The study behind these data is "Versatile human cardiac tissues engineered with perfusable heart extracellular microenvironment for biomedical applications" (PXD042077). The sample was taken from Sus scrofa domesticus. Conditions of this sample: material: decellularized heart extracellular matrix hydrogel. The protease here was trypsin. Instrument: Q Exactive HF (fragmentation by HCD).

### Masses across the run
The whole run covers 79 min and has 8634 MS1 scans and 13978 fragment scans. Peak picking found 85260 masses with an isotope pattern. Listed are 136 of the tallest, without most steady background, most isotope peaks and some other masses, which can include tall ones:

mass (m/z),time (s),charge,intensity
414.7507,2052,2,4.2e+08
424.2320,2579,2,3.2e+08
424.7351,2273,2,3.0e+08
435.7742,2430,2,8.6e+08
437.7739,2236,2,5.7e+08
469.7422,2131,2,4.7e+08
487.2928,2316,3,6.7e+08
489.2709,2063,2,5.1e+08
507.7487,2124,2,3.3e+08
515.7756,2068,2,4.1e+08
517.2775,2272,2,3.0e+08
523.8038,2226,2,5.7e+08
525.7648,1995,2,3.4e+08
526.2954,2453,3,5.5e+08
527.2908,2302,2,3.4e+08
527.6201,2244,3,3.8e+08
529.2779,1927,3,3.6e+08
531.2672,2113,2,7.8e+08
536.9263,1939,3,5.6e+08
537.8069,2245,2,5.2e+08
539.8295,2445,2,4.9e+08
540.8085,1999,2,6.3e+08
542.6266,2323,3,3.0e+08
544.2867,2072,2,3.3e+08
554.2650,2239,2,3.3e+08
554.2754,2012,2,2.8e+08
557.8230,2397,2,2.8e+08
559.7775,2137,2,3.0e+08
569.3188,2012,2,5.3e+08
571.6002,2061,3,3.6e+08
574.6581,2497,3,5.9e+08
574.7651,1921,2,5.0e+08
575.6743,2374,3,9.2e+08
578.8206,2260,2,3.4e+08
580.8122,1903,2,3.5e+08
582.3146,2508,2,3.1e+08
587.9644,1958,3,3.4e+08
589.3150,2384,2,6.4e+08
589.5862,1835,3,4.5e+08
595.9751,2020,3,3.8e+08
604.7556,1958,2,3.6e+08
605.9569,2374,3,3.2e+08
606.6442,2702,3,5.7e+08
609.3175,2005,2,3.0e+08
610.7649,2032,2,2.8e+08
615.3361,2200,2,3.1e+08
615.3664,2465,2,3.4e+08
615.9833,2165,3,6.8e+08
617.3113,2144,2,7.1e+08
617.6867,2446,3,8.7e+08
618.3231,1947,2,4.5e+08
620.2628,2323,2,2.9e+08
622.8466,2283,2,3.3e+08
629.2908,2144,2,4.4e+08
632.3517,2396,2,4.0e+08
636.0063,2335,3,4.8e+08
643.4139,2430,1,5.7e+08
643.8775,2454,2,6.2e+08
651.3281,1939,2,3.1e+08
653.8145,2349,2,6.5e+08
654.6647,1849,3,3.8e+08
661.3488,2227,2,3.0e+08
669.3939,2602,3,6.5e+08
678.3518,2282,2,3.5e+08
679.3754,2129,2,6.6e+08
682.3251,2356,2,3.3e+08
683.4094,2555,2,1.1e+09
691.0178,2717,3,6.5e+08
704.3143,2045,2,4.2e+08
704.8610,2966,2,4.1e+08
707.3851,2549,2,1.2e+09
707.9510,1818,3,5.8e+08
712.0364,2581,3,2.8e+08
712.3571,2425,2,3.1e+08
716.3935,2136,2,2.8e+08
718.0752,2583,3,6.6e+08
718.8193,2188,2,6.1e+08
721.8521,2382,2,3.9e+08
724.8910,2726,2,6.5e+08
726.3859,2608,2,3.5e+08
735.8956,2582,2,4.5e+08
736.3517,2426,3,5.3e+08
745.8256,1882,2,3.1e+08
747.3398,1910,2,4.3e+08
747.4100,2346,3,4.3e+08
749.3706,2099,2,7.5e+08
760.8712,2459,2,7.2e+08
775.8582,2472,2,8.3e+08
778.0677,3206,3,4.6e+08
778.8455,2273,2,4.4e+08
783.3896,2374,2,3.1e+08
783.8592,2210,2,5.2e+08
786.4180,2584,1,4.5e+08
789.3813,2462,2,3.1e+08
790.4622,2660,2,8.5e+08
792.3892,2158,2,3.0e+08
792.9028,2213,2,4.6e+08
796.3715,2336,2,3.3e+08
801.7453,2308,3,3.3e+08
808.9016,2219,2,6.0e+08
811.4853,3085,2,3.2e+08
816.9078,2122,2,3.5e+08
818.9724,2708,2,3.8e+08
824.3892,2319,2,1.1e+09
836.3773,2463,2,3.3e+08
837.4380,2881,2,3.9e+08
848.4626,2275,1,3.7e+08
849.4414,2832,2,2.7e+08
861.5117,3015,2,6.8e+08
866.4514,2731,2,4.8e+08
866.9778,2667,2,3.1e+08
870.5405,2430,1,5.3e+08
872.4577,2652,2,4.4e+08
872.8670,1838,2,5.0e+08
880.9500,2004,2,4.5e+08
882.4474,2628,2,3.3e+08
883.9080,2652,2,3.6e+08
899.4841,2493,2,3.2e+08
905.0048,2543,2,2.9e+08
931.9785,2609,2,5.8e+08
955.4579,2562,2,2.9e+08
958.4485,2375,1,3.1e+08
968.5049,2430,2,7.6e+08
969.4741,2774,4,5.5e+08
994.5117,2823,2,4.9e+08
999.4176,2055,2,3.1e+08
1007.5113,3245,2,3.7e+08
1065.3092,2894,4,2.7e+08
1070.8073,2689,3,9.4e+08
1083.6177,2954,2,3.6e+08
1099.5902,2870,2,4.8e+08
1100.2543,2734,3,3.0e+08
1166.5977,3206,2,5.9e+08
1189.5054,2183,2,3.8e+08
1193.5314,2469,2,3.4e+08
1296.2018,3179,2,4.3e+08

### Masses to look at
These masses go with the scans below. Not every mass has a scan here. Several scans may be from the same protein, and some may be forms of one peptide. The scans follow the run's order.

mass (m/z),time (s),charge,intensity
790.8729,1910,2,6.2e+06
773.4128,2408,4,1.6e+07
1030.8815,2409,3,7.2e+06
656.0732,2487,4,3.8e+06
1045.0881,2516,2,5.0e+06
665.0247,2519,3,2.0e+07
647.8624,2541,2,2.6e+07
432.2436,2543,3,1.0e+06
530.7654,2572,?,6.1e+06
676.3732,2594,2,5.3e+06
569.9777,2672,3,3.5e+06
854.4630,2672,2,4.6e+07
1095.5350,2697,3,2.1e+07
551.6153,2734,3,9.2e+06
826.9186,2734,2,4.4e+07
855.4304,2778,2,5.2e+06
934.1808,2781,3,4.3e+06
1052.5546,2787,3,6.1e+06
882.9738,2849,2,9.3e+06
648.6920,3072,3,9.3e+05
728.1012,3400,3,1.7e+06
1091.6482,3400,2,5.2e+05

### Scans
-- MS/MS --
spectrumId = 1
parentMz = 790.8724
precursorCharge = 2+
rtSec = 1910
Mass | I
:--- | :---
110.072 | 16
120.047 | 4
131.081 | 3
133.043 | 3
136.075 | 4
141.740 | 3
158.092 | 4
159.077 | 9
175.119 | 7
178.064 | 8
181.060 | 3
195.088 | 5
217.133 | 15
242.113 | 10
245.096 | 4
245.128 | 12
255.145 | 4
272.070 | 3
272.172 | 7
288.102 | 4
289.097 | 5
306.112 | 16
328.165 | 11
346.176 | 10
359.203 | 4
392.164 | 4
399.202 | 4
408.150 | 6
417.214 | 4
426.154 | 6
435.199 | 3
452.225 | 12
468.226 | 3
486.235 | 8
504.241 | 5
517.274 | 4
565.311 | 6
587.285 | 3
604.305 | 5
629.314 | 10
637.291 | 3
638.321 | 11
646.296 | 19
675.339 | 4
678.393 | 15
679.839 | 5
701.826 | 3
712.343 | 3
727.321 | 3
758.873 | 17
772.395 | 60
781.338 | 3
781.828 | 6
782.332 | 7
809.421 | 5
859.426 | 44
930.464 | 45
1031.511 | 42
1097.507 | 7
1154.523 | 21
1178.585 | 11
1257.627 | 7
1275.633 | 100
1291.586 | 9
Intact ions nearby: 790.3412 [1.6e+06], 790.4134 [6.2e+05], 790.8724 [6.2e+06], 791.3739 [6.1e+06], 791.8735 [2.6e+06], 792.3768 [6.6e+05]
Best match: SAM[Oxidation]PFTASPASSASPR (prob. 0.99)
Fragment annotation:
- 131.081: a2
- 158.092: y1-NH3
- 159.077: b2
- 175.119: y1
- 217.133: int PF-CO
- 242.113: b3-CH4SO
- 245.096: int M[Oxidation]P
- 245.128: int PF
- 255.145: y2-NH3
- 272.172: y2
- 288.102: b3-H2O
- 306.112: b3
- 328.165: int PFT-H2O
- 346.176: int PFT
- 359.203: y3
- 392.164: int M[Oxidation]PF
- 417.214: int PFTA
- 486.235: b5-CH4SO
- 517.274: y5
- 587.285: y6-NH3
- 604.305: y6
- 629.314: y13-H2O²⁺
- 638.321: y13²⁺
- 675.339: y7
- 758.873: prec-CH4SO²⁺
- 772.395: y8
- 859.426: y9
- 930.464: y10
- 1031.511: y11
- 1178.585: y12
- 1257.627: y13-H2O
- 1275.633: y13

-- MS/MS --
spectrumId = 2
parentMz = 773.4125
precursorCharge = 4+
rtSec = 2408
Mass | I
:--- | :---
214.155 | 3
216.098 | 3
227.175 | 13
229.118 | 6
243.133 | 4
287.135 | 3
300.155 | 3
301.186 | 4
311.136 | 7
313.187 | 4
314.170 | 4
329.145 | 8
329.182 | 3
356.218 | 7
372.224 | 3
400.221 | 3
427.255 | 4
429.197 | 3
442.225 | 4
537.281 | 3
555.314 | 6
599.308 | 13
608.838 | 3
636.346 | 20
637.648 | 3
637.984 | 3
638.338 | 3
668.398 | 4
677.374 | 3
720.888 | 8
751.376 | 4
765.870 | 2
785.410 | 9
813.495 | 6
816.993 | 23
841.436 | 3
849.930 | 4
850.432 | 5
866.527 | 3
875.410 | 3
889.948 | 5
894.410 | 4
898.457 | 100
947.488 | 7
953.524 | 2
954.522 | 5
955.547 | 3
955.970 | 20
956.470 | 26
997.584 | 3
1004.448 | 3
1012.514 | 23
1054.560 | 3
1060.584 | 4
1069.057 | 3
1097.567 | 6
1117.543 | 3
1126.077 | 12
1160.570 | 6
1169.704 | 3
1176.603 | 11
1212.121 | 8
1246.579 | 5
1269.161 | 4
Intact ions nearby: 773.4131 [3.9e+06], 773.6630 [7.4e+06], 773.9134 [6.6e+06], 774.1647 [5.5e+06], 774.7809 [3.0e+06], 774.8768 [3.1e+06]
Best match: LLEAQIATGGIIDPEESHRLPVDVAYQR (prob. 0.99)
Fragment annotation:
- 216.098: int TGG
- 227.175: b2
- 229.118: int ID
- 243.133: int LE
- 287.135: int ATGG
- 311.136: int EAQ-H2O
- 313.187: int AQI
- 314.170: int LEA
- 329.145: int EAQ
- 329.182: int TGGI
- 356.218: b3
- 427.255: b4
- 537.281: y4
- 555.314: b5
- 599.308: y15³⁺
- 608.838: y10²⁺
- 636.346: y5
- 637.648: y16³⁺
- 637.984: y16³⁺ 13C
- 668.398: b6
- 677.374: y11²⁺
- 720.888: y12²⁺
- 751.376: y6
- 785.410: y13²⁺
- 849.930: y14²⁺
- 850.432: y14²⁺ 13C
- 889.948: y15-NH3²⁺
- 898.457: y15²⁺
- 947.488: y8
- 954.522: b10
- 955.970: y16²⁺
- 956.470: y16²⁺ 13C
- 1012.514: y17²⁺
- 1060.584: y9
- 1069.057: y18²⁺
- 1097.567: y19²⁺
- 1126.077: y20²⁺
- 1176.603: y21²⁺
- 1212.121: y22²⁺
- 1269.161: b24-NH3²⁺

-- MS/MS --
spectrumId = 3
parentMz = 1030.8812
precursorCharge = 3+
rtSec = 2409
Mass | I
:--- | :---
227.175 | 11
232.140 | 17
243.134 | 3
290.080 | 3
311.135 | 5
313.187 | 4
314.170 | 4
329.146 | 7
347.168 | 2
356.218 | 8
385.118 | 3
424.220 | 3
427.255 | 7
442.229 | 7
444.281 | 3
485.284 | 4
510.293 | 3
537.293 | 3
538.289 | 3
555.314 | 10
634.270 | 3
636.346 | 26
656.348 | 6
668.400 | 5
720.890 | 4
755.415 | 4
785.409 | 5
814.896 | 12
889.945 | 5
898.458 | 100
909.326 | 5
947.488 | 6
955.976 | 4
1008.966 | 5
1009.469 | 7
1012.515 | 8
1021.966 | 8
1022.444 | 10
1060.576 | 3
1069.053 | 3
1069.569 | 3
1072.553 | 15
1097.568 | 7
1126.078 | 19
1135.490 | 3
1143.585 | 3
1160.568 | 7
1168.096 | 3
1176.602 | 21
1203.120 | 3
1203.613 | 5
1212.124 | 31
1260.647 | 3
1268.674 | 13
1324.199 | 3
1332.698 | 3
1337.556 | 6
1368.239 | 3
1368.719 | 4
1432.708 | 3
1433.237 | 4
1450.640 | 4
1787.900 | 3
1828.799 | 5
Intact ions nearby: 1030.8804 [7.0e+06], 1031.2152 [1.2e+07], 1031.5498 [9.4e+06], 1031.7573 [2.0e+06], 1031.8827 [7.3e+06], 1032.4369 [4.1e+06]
The same neutral mass as scan 2, in a different charge state and at about the same time. Recurring here: scan 2's y15²⁺, y16²⁺, y17²⁺, y18²⁺, y19²⁺, y20²⁺, y21²⁺ and y22²⁺.
Best match: LLEAQIATGGIIDPEESHRLPVDVAYQR (prob. 0.99)
Fragment annotation:
- 227.175: b2
- 243.134: int LE
- 311.135: int EAQ-H2O
- 313.187: int AQI
- 314.170: int LEA
- 329.146: int EAQ
- 356.218: b3
- 427.255: b4
- 442.229: int LEAQ
- 538.289: b5-NH3
- 555.314: b5
- 636.346: y5
- 668.400: b6
- 720.890: y12²⁺
- 785.409: y13²⁺
- 889.945: y15-NH3²⁺
- 898.458: y15²⁺
- 947.488: y8
- 955.976: y16²⁺
- 1012.515: y17²⁺
- 1060.576: y9
- 1069.053: y18²⁺
- 1097.568: y19²⁺
- 1126.078: y20²⁺
- 1168.096: y21-NH3²⁺
- 1176.602: y21²⁺
- 1203.120: y22-H2O²⁺
- 1203.613: y22-NH3²⁺
- 1212.124: y22²⁺
- 1268.674: y23²⁺
- 1332.698: y24²⁺

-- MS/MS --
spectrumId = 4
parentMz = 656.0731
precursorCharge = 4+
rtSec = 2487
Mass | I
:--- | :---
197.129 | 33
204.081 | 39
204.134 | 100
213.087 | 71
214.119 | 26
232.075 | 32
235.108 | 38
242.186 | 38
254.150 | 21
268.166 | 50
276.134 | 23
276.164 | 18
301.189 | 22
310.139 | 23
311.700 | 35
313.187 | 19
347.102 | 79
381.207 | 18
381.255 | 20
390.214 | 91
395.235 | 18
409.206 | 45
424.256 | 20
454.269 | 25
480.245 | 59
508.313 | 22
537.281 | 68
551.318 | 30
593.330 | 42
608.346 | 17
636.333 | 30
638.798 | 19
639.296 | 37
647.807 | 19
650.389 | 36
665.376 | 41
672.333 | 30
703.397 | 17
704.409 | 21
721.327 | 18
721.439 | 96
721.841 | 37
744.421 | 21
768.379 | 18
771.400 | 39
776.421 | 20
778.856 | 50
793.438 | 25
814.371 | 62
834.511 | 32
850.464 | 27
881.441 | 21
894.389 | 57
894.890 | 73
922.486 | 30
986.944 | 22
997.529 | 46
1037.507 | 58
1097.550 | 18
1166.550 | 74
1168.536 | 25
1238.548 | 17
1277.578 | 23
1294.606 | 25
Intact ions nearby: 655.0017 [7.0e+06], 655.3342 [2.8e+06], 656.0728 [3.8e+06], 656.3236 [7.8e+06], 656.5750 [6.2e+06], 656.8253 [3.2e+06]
Best match: LKPDPVALC[Carbamidomethyl]ADFQEDEQKFWGK (prob. 0.99)
Fragment annotation:
- 197.129: int PV
- 204.081: int C[Carbamidomethyl]A-CO
- 204.134: y2
- 213.087: int PD
- 232.075: int C[Carbamidomethyl]A
- 242.186: b2
- 268.166: int PVA
- 276.134: int FQ
- 276.164: b5²⁺
- 310.139: int PDP
- 347.102: int C[Carbamidomethyl]AD
- 390.214: y3
- 409.206: int PDPV
- 454.269: b4
- 480.245: int PDPVA
- 537.281: y4
- 551.318: b5
- 593.330: int PDPVAL
- 638.798: y10-H2O²⁺
- 639.296: y10-NH3²⁺
- 647.807: y10²⁺
- 650.389: b6
- 665.376: y5
- 778.856: y12²⁺
- 793.438: y6
- 814.371: y13²⁺
- 834.511: b8
- 894.389: y14²⁺
- 894.890: y14²⁺ 13C
- 922.486: y7
- 1037.507: y8
- 1166.550: y9
- 1277.578: y10-NH3
- 1294.606: y10

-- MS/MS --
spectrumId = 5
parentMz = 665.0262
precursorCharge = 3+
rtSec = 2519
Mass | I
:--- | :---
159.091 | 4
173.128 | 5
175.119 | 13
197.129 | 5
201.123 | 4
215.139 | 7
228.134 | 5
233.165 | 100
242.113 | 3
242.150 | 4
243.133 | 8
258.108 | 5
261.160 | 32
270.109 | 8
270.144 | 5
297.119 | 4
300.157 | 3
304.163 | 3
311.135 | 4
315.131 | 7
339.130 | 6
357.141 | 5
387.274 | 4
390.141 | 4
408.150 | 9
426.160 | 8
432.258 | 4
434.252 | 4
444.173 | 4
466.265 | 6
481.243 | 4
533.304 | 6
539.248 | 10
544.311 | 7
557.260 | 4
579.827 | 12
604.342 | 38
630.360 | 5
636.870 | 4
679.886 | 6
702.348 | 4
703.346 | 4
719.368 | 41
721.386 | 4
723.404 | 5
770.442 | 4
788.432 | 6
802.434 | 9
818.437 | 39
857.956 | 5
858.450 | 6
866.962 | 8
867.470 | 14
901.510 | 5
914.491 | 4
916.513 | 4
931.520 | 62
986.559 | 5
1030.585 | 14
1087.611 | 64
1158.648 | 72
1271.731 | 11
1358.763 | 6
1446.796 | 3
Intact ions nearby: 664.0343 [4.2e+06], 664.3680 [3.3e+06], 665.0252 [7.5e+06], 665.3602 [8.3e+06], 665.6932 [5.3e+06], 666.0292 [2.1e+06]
Best match: FLEGTSSIAGVLVDATKER (prob. 0.99)
Fragment annotation:
- 173.128: int SI-CO
- 175.119: y1
- 201.123: int SI
- 215.139: int LE-CO
- 228.134: int AGV
- 233.165: a2
- 242.150: int IAG
- 243.133: int LE
- 261.160: b2
- 300.157: int LEG
- 304.163: y2
- 432.258: y3
- 466.265: y8²⁺
- 533.304: y4
- 544.311: y10²⁺
- 579.827: y11²⁺
- 604.342: y5
- 679.886: y13²⁺
- 702.348: y6-NH3
- 719.368: y6
- 723.404: y14²⁺
- 802.434: y16²⁺
- 818.437: y7
- 857.956: y17-H2O²⁺
- 858.450: y17-NH3²⁺
- 866.962: y17²⁺
- 867.470: y17²⁺ 13C
- 914.491: y8-NH3
- 931.520: y8
- 1030.585: y9
- 1087.611: y10
- 1158.648: y11
- 1271.731: y12
- 1358.763: y13

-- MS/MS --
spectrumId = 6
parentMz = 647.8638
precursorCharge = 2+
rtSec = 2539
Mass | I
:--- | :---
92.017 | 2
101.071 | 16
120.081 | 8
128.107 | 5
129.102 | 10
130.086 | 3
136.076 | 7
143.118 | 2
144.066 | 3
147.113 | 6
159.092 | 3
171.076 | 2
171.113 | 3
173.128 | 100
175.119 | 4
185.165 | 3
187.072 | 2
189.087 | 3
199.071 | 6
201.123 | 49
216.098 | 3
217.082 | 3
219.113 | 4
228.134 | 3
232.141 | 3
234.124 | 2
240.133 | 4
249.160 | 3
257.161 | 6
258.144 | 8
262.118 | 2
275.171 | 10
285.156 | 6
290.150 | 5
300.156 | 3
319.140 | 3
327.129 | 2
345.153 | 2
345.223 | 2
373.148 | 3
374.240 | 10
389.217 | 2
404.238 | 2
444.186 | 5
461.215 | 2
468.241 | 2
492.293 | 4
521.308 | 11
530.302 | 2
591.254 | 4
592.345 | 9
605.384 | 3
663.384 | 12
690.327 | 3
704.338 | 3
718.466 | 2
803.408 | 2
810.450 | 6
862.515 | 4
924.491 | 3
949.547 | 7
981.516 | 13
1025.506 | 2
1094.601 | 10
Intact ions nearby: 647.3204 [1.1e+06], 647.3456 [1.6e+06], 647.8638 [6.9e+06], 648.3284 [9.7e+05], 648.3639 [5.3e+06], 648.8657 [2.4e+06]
Best match: TVLGNFAAFVQK (prob. 0.99)
Fragment annotation:
- 101.071: imm Q
- 120.081: imm F
- 129.102: y1-H2O
- 130.086: y1-NH3
- 143.118: int LG-CO
- 147.113: y1
- 171.113: int LG
- 173.128: a2
- 201.123: b2
- 219.113: int FA
- 228.134: int VQ
- 234.124: int NF-CO
- 257.161: y2-H2O
- 258.144: y2-NH3
- 262.118: int NF
- 275.171: y2
- 285.156: int LGN
- 290.150: int FAA
- 319.140: int GNF
- 374.240: y3
- 389.217: int AAFV
- 468.241: b5-NH3
- 521.308: y4
- 592.345: y5
- 663.384: y6
- 810.450: y7
- 924.491: y8
- 981.516: y9
- 1094.601: y10

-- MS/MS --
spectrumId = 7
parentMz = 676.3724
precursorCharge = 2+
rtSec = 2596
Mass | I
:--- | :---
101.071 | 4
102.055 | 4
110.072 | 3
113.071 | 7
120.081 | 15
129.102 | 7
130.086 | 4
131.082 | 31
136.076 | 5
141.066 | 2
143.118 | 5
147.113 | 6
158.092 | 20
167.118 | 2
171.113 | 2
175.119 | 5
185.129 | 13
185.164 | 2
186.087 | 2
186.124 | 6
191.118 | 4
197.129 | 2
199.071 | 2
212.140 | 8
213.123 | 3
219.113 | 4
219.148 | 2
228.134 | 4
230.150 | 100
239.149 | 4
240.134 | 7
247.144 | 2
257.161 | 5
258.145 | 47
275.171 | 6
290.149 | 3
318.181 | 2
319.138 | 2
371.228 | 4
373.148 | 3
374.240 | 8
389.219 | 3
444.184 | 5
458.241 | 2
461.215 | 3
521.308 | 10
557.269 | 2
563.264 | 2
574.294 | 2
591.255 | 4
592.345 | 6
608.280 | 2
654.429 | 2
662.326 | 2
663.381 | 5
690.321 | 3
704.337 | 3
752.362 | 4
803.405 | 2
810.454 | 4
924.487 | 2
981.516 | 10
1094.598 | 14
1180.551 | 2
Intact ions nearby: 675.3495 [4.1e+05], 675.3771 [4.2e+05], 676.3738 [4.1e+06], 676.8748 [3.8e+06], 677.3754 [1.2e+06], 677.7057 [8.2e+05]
Against scan 6, this peptide measures about 57.02 Da heavier. Recurring here: that scan's y3, y4, y5, y6, y7, y8, y9 and y10. Shifted by that mass: scan 6's b2 to 258.145.
Best match: [Carbamidomethyl]-TVLGNFAAFVQK (prob. 0.70)
Fragment annotation:
- 101.071: imm Q
- 120.081: imm F
- 129.102: y1-H2O
- 130.086: y1-NH3
- 131.082: a1
- 143.118: int LG-CO
- 147.113: y1
- 171.113: int LG
- 191.118: int FA-CO
- 219.113: int FA
- 219.148: int FV-CO
- 228.134: int VQ
- 230.150: a2
- 240.134: b2-H2O
- 247.144: int FV
- 257.161: y2-H2O
- 258.145: b2
- 275.171: y2
- 290.149: int FAA
- 318.181: int AFV
- 319.138: int GNF
- 371.228: b3
- 374.240: y3
- 389.219: int AAFV
- 521.308: y4
- 592.345: y5
- 663.381: y6
- 810.454: y7
- 924.487: y8
- 981.516: y9
- 1094.598: y10

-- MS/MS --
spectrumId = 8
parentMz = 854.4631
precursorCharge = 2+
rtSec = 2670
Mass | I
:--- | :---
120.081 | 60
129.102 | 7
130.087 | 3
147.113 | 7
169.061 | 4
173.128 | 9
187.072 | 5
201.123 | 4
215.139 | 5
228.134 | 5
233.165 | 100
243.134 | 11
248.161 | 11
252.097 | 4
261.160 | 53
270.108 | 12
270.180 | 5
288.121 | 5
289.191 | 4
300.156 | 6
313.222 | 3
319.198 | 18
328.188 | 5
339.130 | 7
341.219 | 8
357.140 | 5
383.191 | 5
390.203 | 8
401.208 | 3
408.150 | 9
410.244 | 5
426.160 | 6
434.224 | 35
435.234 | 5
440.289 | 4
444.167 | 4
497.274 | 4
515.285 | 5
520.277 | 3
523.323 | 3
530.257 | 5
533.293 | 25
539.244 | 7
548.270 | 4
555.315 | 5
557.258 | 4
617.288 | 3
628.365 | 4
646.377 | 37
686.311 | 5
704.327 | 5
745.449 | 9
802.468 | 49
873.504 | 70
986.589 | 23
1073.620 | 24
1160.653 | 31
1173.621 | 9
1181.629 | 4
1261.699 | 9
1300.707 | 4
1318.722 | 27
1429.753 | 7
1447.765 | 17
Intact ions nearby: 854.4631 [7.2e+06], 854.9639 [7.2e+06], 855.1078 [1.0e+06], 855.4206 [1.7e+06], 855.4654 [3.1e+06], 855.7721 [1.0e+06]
Against scan 5, this peptide measures about 285.15 Da lighter. Shared peaks include scan 5's b2. Shifted by that mass: that scan's y3 to 147.113 (y1 here), y4 to 248.161 (y2 here), y5 to 319.198 (y3 here), y6 to 434.224 (y4 here), y7 to 533.293 (y5 here).
Best match: FLEGTSSIAGVLVDATK (prob. 0.99)
Fragment annotation:
- 120.081: imm F
- 129.102: y1-H2O
- 130.087: y1-NH3
- 147.113: y1
- 169.061: int EG-H2O
- 173.128: int SI-CO
- 187.072: int EG
- 201.123: int SI
- 215.139: int LE-CO
- 228.134: int AGV
- 233.165: a2
- 243.134: int LE
- 248.161: y2
- 261.160: b2
- 270.108: int EGT-H2O
- 270.180: int GVL
- 288.121: int EGT
- 300.156: int LEG
- 319.198: y3
- 328.188: int LVD
- 341.219: int IAGV
- 390.203: b3
- 434.224: y4
- 515.285: y5-H2O
- 520.277: a5
- 530.257: b5-H2O
- 533.293: y5
- 548.270: b5
- 617.288: b6-H2O
- 628.365: y6-H2O
- 646.377: y6
- 704.327: b7-H2O
- 745.449: y7
- 802.468: y8
- 873.504: y9
- 986.589: y10
- 1073.620: y11
- 1160.653: y12
- 1261.699: y13
- 1300.707: y14-H2O
- 1318.722: y14
- 1429.753: y15-H2O
- 1447.765: y15

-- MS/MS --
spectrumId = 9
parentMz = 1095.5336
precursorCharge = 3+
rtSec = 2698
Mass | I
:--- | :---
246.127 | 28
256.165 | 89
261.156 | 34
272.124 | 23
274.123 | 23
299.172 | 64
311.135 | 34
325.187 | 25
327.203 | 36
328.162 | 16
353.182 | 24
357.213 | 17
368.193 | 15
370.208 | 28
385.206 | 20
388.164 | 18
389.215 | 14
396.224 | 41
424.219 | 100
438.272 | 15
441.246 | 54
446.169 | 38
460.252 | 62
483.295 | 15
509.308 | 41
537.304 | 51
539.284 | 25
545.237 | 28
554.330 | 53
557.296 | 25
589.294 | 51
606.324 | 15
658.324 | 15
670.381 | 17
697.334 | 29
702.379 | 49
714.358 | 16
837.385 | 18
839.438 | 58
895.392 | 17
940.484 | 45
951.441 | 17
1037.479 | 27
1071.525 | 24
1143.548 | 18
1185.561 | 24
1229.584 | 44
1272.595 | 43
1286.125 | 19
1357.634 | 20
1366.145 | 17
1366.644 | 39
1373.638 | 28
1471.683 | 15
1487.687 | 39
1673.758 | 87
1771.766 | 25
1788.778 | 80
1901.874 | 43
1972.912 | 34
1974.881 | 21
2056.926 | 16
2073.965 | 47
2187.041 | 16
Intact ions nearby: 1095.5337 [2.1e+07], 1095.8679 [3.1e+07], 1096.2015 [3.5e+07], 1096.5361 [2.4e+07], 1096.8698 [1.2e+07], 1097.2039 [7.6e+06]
Best match: AAIANLC[Carbamidomethyl]IGDVITAIDGENTSNMTHLEAQNK (prob. 0.99)
Fragment annotation:
- 246.127: int LC[Carbamidomethyl]-CO
- 256.165: b3
- 261.156: y2
- 272.124: int GDV
- 274.123: int LC[Carbamidomethyl]
- 299.172: int IAN
- 327.203: b4
- 370.208: int AIAN
- 385.206: int IGDV
- 388.164: int NLC[Carbamidomethyl]
- 389.215: y3
- 424.219: b5-NH3
- 441.246: b5
- 446.169: int C[Carbamidomethyl]IGD
- 460.252: y4
- 537.304: b6-NH3
- 554.330: b6
- 589.294: y5
- 697.334: b7-NH3
- 702.379: y6
- 714.358: b7
- 837.385: y15²⁺
- 839.438: y7
- 940.484: y8
- 951.441: y17²⁺
- 1037.479: y19²⁺
- 1071.525: y9
- 1143.548: y21²⁺
- 1185.561: y10
- 1229.584: y23²⁺
- 1272.595: y11
- 1286.125: y24²⁺
- 1357.634: y25-NH3²⁺
- 1366.145: y25²⁺
- 1366.644: y25²⁺ 13C
- 1373.638: y12
- 1487.687: y13
- 1673.758: y15
- 1771.766: y16-NH3
- 1788.778: y16
- 1901.874: y17
- 1972.912: y18
- 2056.926: y19-NH3
- 2073.965: y19
- 2187.041: y20

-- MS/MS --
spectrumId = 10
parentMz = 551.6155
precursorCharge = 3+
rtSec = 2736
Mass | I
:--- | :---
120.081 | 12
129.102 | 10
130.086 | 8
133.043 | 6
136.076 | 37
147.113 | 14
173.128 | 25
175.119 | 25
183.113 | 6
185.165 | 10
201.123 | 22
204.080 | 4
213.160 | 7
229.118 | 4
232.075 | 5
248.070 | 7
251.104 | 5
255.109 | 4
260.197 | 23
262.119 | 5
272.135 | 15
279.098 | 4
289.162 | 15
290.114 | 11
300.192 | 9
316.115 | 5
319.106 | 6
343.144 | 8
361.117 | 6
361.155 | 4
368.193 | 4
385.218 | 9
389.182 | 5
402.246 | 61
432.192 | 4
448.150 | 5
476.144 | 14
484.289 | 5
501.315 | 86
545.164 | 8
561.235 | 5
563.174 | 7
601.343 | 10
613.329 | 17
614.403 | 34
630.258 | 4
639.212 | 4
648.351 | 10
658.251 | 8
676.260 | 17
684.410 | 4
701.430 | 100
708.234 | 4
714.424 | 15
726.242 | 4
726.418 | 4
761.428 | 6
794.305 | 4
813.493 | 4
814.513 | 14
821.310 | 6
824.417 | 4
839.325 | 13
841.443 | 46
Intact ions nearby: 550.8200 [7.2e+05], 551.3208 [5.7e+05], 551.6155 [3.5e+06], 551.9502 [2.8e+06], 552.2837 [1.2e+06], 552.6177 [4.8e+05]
Best match: LSC[Carbamidomethyl]AEDYLSLVLNR (prob. 0.99)
Fragment annotation:
- 133.043: imm C(cam)
- 136.076: imm Y
- 173.128: a2
- 175.119: y1
- 183.113: b2-H2O
- 185.165: int LV-CO
- 201.123: b2
- 204.080: int C[Carbamidomethyl]A-CO
- 213.160: int LV
- 232.075: int C[Carbamidomethyl]A
- 248.070: int SC[Carbamidomethyl]
- 251.104: int DY-CO
- 272.135: y2-NH3
- 279.098: int DY
- 289.162: y2
- 300.192: int SLV
- 316.115: int AED
- 319.106: int SC[Carbamidomethyl]A
- 343.144: b3-H2O
- 361.117: int C[Carbamidomethyl]AE
- 361.155: b3
- 385.218: y3-NH3
- 402.246: y3
- 432.192: b4
- 448.150: int SC[Carbamidomethyl]AE
- 476.144: int C[Carbamidomethyl]AED
- 484.289: y4-NH3
- 501.315: y4
- 561.235: b5
- 614.403: y5
- 658.251: b6-H2O
- 676.260: b6
- 684.410: y6-NH3
- 701.430: y6
- 814.513: y7
- 821.310: b7-H2O
- 839.325: b7

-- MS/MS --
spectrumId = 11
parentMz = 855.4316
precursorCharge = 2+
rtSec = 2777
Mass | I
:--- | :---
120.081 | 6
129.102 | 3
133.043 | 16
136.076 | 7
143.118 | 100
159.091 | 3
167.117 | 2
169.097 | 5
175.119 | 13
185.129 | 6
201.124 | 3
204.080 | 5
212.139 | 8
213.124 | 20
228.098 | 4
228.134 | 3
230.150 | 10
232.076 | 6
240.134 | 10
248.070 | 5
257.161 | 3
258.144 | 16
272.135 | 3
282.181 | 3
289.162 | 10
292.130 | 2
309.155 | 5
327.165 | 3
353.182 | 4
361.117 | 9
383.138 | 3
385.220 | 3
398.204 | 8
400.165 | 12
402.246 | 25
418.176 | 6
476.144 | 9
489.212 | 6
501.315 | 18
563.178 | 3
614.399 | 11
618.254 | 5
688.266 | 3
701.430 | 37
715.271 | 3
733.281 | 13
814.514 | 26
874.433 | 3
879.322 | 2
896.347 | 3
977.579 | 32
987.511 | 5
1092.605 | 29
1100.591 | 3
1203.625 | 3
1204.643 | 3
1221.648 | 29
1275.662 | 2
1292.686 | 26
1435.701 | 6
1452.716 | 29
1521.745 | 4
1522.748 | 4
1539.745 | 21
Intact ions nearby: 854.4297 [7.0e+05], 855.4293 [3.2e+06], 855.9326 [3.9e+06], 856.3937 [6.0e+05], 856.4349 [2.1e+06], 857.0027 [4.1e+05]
Against scan 10, this peptide measures about 57.02 Da heavier. Recurring here: scan 10's y1, y2, y3, y4, y5, y6 and y7. Moved by the same mass: scan 10's b2 to 258.144, b3 to 418.176, b4 to 489.212, b5 to 618.254, b6 to 733.281.
Best match: [Carbamidomethyl]-LSC[Carbamidomethyl]AEDYLSLVLNR (prob. 0.80)
Fragment annotation:
- 133.043: imm C(cam)
- 136.076: imm Y
- 143.118: a1
- 175.119: y1
- 201.124: int LS
- 204.080: int C[Carbamidomethyl]A-CO
- 228.134: int LN
- 230.150: a2
- 232.076: int C[Carbamidomethyl]A
- 240.134: b2-H2O
- 248.070: int SC[Carbamidomethyl]
- 258.144: b2
- 272.135: y2-NH3
- 289.162: y2
- 361.117: int C[Carbamidomethyl]AE
- 385.220: y3-NH3
- 400.165: b3-H2O
- 402.246: y3
- 418.176: b3
- 476.144: int C[Carbamidomethyl]AED
- 489.212: b4
- 501.315: y4
- 614.399: y5
- 618.254: b5
- 701.430: y6
- 715.271: b6-H2O
- 733.281: b6
- 814.514: y7
- 896.347: b7
- 977.579: y8
- 1092.605: y9
- 1221.648: y10
- 1275.662: y11-NH3
- 1292.686: y11
- 1435.701: y12-NH3
- 1452.716: y12
- 1521.745: y13-H2O
- 1522.748: y13-H2O 13C
- 1539.745: y13

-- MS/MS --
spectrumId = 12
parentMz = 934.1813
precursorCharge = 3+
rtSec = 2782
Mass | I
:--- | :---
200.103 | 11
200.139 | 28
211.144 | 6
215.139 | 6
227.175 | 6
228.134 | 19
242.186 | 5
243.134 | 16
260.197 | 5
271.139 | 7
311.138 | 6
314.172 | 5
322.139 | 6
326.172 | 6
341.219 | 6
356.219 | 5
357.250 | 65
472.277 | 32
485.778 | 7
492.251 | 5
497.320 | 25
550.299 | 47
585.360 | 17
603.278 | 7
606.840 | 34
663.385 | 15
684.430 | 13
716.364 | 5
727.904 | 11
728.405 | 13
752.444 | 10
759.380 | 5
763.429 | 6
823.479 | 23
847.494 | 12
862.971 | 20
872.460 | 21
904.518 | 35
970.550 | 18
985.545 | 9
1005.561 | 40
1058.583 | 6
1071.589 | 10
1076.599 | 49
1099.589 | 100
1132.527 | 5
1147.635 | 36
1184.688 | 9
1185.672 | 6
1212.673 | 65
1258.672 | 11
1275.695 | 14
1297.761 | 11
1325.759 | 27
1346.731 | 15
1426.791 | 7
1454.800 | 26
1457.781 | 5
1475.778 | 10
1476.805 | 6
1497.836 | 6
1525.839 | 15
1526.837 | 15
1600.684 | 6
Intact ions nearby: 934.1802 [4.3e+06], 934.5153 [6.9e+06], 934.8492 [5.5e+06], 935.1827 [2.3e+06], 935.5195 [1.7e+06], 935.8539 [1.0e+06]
Best match: [Carbamidomethyl]-GIIRPGTAFELLEAQAATGYVIDPIK (prob. 0.70)
Fragment annotation:
- 200.103: int AQ
- 200.139: a2
- 211.144: int PI
- 215.139: int EL-CO
- 227.175: int II
- 228.134: b2
- 242.186: y2-H2O
- 243.134: int EL
- 260.197: y2
- 271.139: int AQA
- 314.172: int LEA
- 322.139: int TGY
- 326.172: int IDP
- 341.219: b3
- 356.219: int ELL
- 357.250: y3
- 472.277: y4
- 485.778: b9²⁺
- 497.320: b4
- 550.299: b10²⁺
- 585.360: y5
- 603.278: int PGTAFE
- 606.840: b11²⁺
- 663.385: b12²⁺
- 684.430: y6
- 727.904: b13²⁺
- 728.405: b13²⁺ 13C
- 752.444: b7
- 763.429: b14²⁺
- 823.479: b8
- 847.494: y7
- 862.971: b16²⁺
- 904.518: y8
- 970.550: b9
- 1005.561: y9
- 1058.583: y10-H2O
- 1071.589: a10
- 1076.599: y10
- 1099.589: b10
- 1147.635: y11
- 1212.673: b11
- 1258.672: y12-NH3
- 1275.695: y12
- 1297.761: a12
- 1325.759: b12
- 1346.731: y13
- 1454.800: b13
- 1475.778: y14
- 1497.836: a14
- 1525.839: b14
- 1526.837: b14 13C

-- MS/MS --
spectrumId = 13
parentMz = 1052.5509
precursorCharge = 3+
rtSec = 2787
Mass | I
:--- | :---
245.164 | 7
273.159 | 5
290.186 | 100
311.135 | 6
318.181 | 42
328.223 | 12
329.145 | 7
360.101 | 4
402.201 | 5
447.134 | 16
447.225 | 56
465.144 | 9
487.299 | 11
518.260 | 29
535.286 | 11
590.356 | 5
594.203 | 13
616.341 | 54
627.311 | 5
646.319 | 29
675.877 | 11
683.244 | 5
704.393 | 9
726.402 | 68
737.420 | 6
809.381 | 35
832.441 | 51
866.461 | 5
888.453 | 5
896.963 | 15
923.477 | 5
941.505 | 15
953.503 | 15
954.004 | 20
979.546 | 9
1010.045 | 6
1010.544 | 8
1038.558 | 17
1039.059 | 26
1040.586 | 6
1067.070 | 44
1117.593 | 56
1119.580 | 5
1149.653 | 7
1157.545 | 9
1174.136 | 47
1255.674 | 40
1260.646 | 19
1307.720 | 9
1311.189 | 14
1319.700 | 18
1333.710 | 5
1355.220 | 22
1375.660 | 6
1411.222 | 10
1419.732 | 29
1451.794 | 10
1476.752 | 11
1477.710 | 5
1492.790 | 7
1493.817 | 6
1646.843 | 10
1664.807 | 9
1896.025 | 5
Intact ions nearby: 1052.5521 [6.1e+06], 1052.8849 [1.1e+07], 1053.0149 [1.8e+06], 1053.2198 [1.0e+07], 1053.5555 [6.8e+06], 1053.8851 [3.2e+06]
Best match: [Carbamidomethyl]-FLEAQYLTGGLIEPDTPGRVPLDEALQR (prob. 0.70)
Fragment annotation:
- 290.186: a2
- 311.135: int EAQ-H2O
- 318.181: b2
- 329.145: int EAQ
- 447.225: b3
- 487.299: y4
- 518.260: b4
- 616.341: y5
- 646.319: b5
- 675.877: y12²⁺
- 726.402: y13²⁺
- 809.381: b6
- 832.441: y15²⁺
- 888.453: y16-NH3²⁺
- 896.963: y16²⁺
- 941.505: y8
- 953.503: y17²⁺
- 954.004: y17²⁺ 13C
- 1010.045: y18²⁺
- 1010.544: y18²⁺ 13C
- 1038.558: y19²⁺
- 1039.059: y19²⁺ 13C
- 1067.070: y20²⁺
- 1117.593: y21²⁺
- 1174.136: y22²⁺
- 1255.674: y23²⁺
- 1311.189: y24-NH3²⁺
- 1319.700: y24²⁺
- 1333.710: y12-NH3
- 1355.220: y25²⁺
- 1411.222: y26-NH3²⁺
- 1419.732: y26²⁺
- 1451.794: y13
- 1646.843: y15-NH3

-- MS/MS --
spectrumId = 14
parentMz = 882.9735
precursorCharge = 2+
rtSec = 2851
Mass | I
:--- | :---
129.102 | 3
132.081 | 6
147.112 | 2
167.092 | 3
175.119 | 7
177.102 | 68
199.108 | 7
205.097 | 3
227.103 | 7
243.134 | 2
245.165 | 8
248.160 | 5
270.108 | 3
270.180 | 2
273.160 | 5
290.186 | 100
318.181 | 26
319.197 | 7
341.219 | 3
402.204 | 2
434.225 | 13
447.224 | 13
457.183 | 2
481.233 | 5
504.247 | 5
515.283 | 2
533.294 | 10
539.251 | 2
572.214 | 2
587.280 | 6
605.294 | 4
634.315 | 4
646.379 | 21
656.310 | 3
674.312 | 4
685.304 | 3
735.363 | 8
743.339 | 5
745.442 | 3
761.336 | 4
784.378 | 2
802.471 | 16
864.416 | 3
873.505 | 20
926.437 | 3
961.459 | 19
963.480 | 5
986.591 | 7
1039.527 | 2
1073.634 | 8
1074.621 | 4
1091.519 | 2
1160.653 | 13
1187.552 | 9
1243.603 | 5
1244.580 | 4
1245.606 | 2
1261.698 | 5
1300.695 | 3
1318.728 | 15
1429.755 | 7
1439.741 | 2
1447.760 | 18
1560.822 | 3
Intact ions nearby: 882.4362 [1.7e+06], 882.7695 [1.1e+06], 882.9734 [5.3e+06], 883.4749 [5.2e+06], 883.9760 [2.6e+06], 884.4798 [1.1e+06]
Compared with scan 8, the neutral mass is about 57.02 Da heavier. Recurring here: that scan's y8, y9, y10, y11, y12, y13, y14 and y15. Shifted by that mass: that scan's b2 to 318.181, b3 to 447.224, b5 to 605.294.
Best match: [Carbamidomethyl]-FLEGTSSIAGVLVDATK (prob. 0.80)
Fragment annotation:
- 129.102: y1-H2O
- 147.112: y1
- 177.102: a1
- 205.097: b1
- 243.134: int LE
- 248.160: y2
- 270.180: int GVL
- 290.186: a2
- 318.181: b2
- 319.197: y3
- 341.219: int IAGV
- 434.225: y4
- 447.224: b3
- 504.247: b4
- 515.283: y5-H2O
- 533.294: y5
- 587.280: b5-H2O
- 605.294: b5
- 646.379: y6
- 674.312: b6-H2O
- 745.442: y7
- 761.336: b7-H2O
- 802.471: y8
- 873.505: y9
- 963.480: b9
- 986.591: y10
- 1073.634: y11
- 1160.653: y12
- 1261.698: y13
- 1300.695: y14-H2O
- 1318.728: y14
- 1429.755: y15-H2O
- 1447.760: y15

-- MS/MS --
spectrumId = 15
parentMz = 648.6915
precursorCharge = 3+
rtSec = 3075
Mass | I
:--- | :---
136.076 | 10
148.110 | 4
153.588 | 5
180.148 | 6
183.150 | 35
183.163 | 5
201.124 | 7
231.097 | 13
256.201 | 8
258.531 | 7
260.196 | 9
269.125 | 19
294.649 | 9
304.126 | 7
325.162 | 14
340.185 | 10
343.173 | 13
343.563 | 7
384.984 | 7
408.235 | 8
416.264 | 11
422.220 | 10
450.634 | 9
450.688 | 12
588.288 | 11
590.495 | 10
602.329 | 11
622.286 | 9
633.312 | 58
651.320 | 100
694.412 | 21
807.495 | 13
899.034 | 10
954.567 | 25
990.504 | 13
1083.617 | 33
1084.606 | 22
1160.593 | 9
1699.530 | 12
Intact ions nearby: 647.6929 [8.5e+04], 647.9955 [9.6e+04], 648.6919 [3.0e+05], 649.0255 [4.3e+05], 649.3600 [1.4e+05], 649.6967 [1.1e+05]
Best match: [Carbamidomethyl]-ERPPNPIEFLASYLLK (prob. 0.40)
Fragment annotation:
- 136.076: imm Y
- 260.196: y2
- 325.162: b2-H2O
- 340.185: int PIE
- 343.173: b2
- 422.220: b3-H2O
- 633.312: b5-H2O
- 651.320: b5
- 694.412: y6
- 807.495: y7
- 954.567: y8
- 990.504: b8
- 1083.617: y9

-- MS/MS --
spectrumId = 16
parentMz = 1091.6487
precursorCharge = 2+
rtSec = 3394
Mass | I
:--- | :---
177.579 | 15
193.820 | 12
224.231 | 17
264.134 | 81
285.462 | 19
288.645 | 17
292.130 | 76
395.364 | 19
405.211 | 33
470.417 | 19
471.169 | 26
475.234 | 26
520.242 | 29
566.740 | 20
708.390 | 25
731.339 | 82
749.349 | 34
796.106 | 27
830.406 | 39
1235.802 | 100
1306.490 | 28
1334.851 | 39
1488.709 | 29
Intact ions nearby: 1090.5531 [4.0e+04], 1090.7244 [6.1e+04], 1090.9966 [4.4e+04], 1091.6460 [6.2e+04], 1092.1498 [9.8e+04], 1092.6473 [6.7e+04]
Best match: [Carbamidomethyl]-AYLDQTVVPILLQGLAVLAK (prob. 0.40)
Fragment annotation:
- 264.134: a2
- 292.130: b2
- 405.211: b3
- 520.242: b4
- 731.339: b6-H2O
- 749.349: b6
- 830.406: b7-H2O
- 1235.802: y12
- 1334.851: y13

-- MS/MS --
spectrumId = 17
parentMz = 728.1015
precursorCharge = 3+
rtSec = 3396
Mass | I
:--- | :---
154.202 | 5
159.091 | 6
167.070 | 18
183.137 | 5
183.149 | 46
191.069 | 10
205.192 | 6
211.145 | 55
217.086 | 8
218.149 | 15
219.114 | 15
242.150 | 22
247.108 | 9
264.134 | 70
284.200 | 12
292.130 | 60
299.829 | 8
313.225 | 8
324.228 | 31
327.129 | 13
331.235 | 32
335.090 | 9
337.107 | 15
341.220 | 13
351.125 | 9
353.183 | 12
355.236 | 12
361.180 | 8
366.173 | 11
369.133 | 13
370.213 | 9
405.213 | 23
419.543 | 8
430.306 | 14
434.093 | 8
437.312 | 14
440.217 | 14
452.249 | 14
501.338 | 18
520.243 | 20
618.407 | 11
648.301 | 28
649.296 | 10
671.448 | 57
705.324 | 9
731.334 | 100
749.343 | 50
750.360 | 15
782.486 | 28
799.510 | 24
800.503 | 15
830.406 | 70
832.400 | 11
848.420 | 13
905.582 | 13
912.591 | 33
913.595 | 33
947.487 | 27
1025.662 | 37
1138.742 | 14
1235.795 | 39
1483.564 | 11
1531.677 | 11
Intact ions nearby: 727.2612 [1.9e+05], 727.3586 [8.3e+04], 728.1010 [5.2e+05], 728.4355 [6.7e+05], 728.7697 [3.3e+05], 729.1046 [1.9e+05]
Best match: [Carbamidomethyl]-AYLDQTVVPILLQGLAVLAK (prob. 0.75)
Fragment annotation:
- 183.149: int PI-CO
- 211.145: int PI
- 218.149: y2
- 242.150: int LQ
- 264.134: a2
- 292.130: b2
- 313.225: y3-H2O
- 324.228: int PIL
- 331.235: y3
- 341.220: int GLAV
- 355.236: int LLQ
- 405.213: b3
- 430.306: y4
- 437.312: int PILL
- 501.338: y5
- 520.243: b4
- 618.407: y12²⁺
- 648.301: b5
- 671.448: y7
- 731.334: b6-H2O
- 749.343: b6
- 782.486: y8-NH3
- 799.510: y8
- 830.406: b7-H2O
- 848.420: b7
- 912.591: y9
- 913.595: y9 13C
- 947.487: b8
- 1025.662: y10
- 1138.742: y11
- 1235.795: y12

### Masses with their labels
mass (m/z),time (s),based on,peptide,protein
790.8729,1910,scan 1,SAM[Oxidation]PFTASPASSASPR,PDLIM1
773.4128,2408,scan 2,LLEAQIATGGIIDPEESHRLPVDVAYQR,Plectin (A0A480MMV1)
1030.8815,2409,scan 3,LLEAQIATGGIIDPEESHRLPVDVAYQR,Plectin (A0A480MMV1)
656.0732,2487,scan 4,LKPDPVALC[Carbamidomethyl]ADFQEDEQKFWGK,ALB
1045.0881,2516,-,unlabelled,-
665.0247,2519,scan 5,FLEGTSSIAGVLVDATKER,Plectin (A0A480MMV1)
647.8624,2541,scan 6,TVLGNFAAFVQK,ALB
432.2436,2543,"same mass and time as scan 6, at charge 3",TVLGNFAAFVQK,ALB
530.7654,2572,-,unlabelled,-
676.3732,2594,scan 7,[Carbamidomethyl]-TVLGNFAAFVQK (uncertain),"ALB, if the peptide is right"
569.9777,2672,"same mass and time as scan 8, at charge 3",FLEGTSSIAGVLVDATK,Plectin (A0A480MMV1)
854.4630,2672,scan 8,FLEGTSSIAGVLVDATK,Plectin (A0A480MMV1)
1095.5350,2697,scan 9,AAIANLC[Carbamidomethyl]IGDVITAIDGENTSNMTHLEAQNK,PDLIM1
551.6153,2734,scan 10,LSC[Carbamidomethyl]AEDYLSLVLNR,ALB
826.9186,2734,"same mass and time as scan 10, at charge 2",LSC[Carbamidomethyl]AEDYLSLVLNR,ALB
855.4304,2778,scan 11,[Carbamidomethyl]-LSC[Carbamidomethyl]AEDYLSLVLNR (uncertain),"ALB, if the peptide is right"
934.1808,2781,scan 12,[Carbamidomethyl]-GIIRPGTAFELLEAQAATGYVIDPIK (uncertain),"Plectin (A0A480MMV1), if the peptide is right"
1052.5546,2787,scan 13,[Carbamidomethyl]-FLEAQYLTGGLIEPDTPGRVPLDEALQR (uncertain),"Plectin (A0A480MMV1), if the peptide is right"
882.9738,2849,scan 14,[Carbamidomethyl]-FLEGTSSIAGVLVDATK (uncertain),"Plectin (A0A480MMV1), if the peptide is right"
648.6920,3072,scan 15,[Carbamidomethyl]-ERPPNPIEFLASYLLK (only a guess),"DPY30, if the peptide is right"
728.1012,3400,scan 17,[Carbamidomethyl]-AYLDQTVVPILLQGLAVLAK (uncertain),"DPY30, if the peptide is right"
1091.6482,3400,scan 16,[Carbamidomethyl]-AYLDQTVVPILLQGLAVLAK (only a guess),"DPY30, if the peptide is right"

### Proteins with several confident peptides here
- Scans 1 and 9: 2 peptides of PDZ and LIM domain 1 (PDLIM1, A0A8D1IC98). These scans cover residues 210-240 and 294-309 of its 500 residues.
- Scans 2, 3, 5 and 8: 3 peptides of Plectin (A0A480MMV1). These scans cover residues 3939-3957 and 4053-4080 of its 4558 residues. Scans 12, 13 and 14 may belong here too.
- Scans 4, 6 and 10: 3 peptides of Albumin (ALB, P08835). These scans cover residues 139-160, 469-482 and 569-580 of its 607 residues. Scans 7 and 11 may belong here too.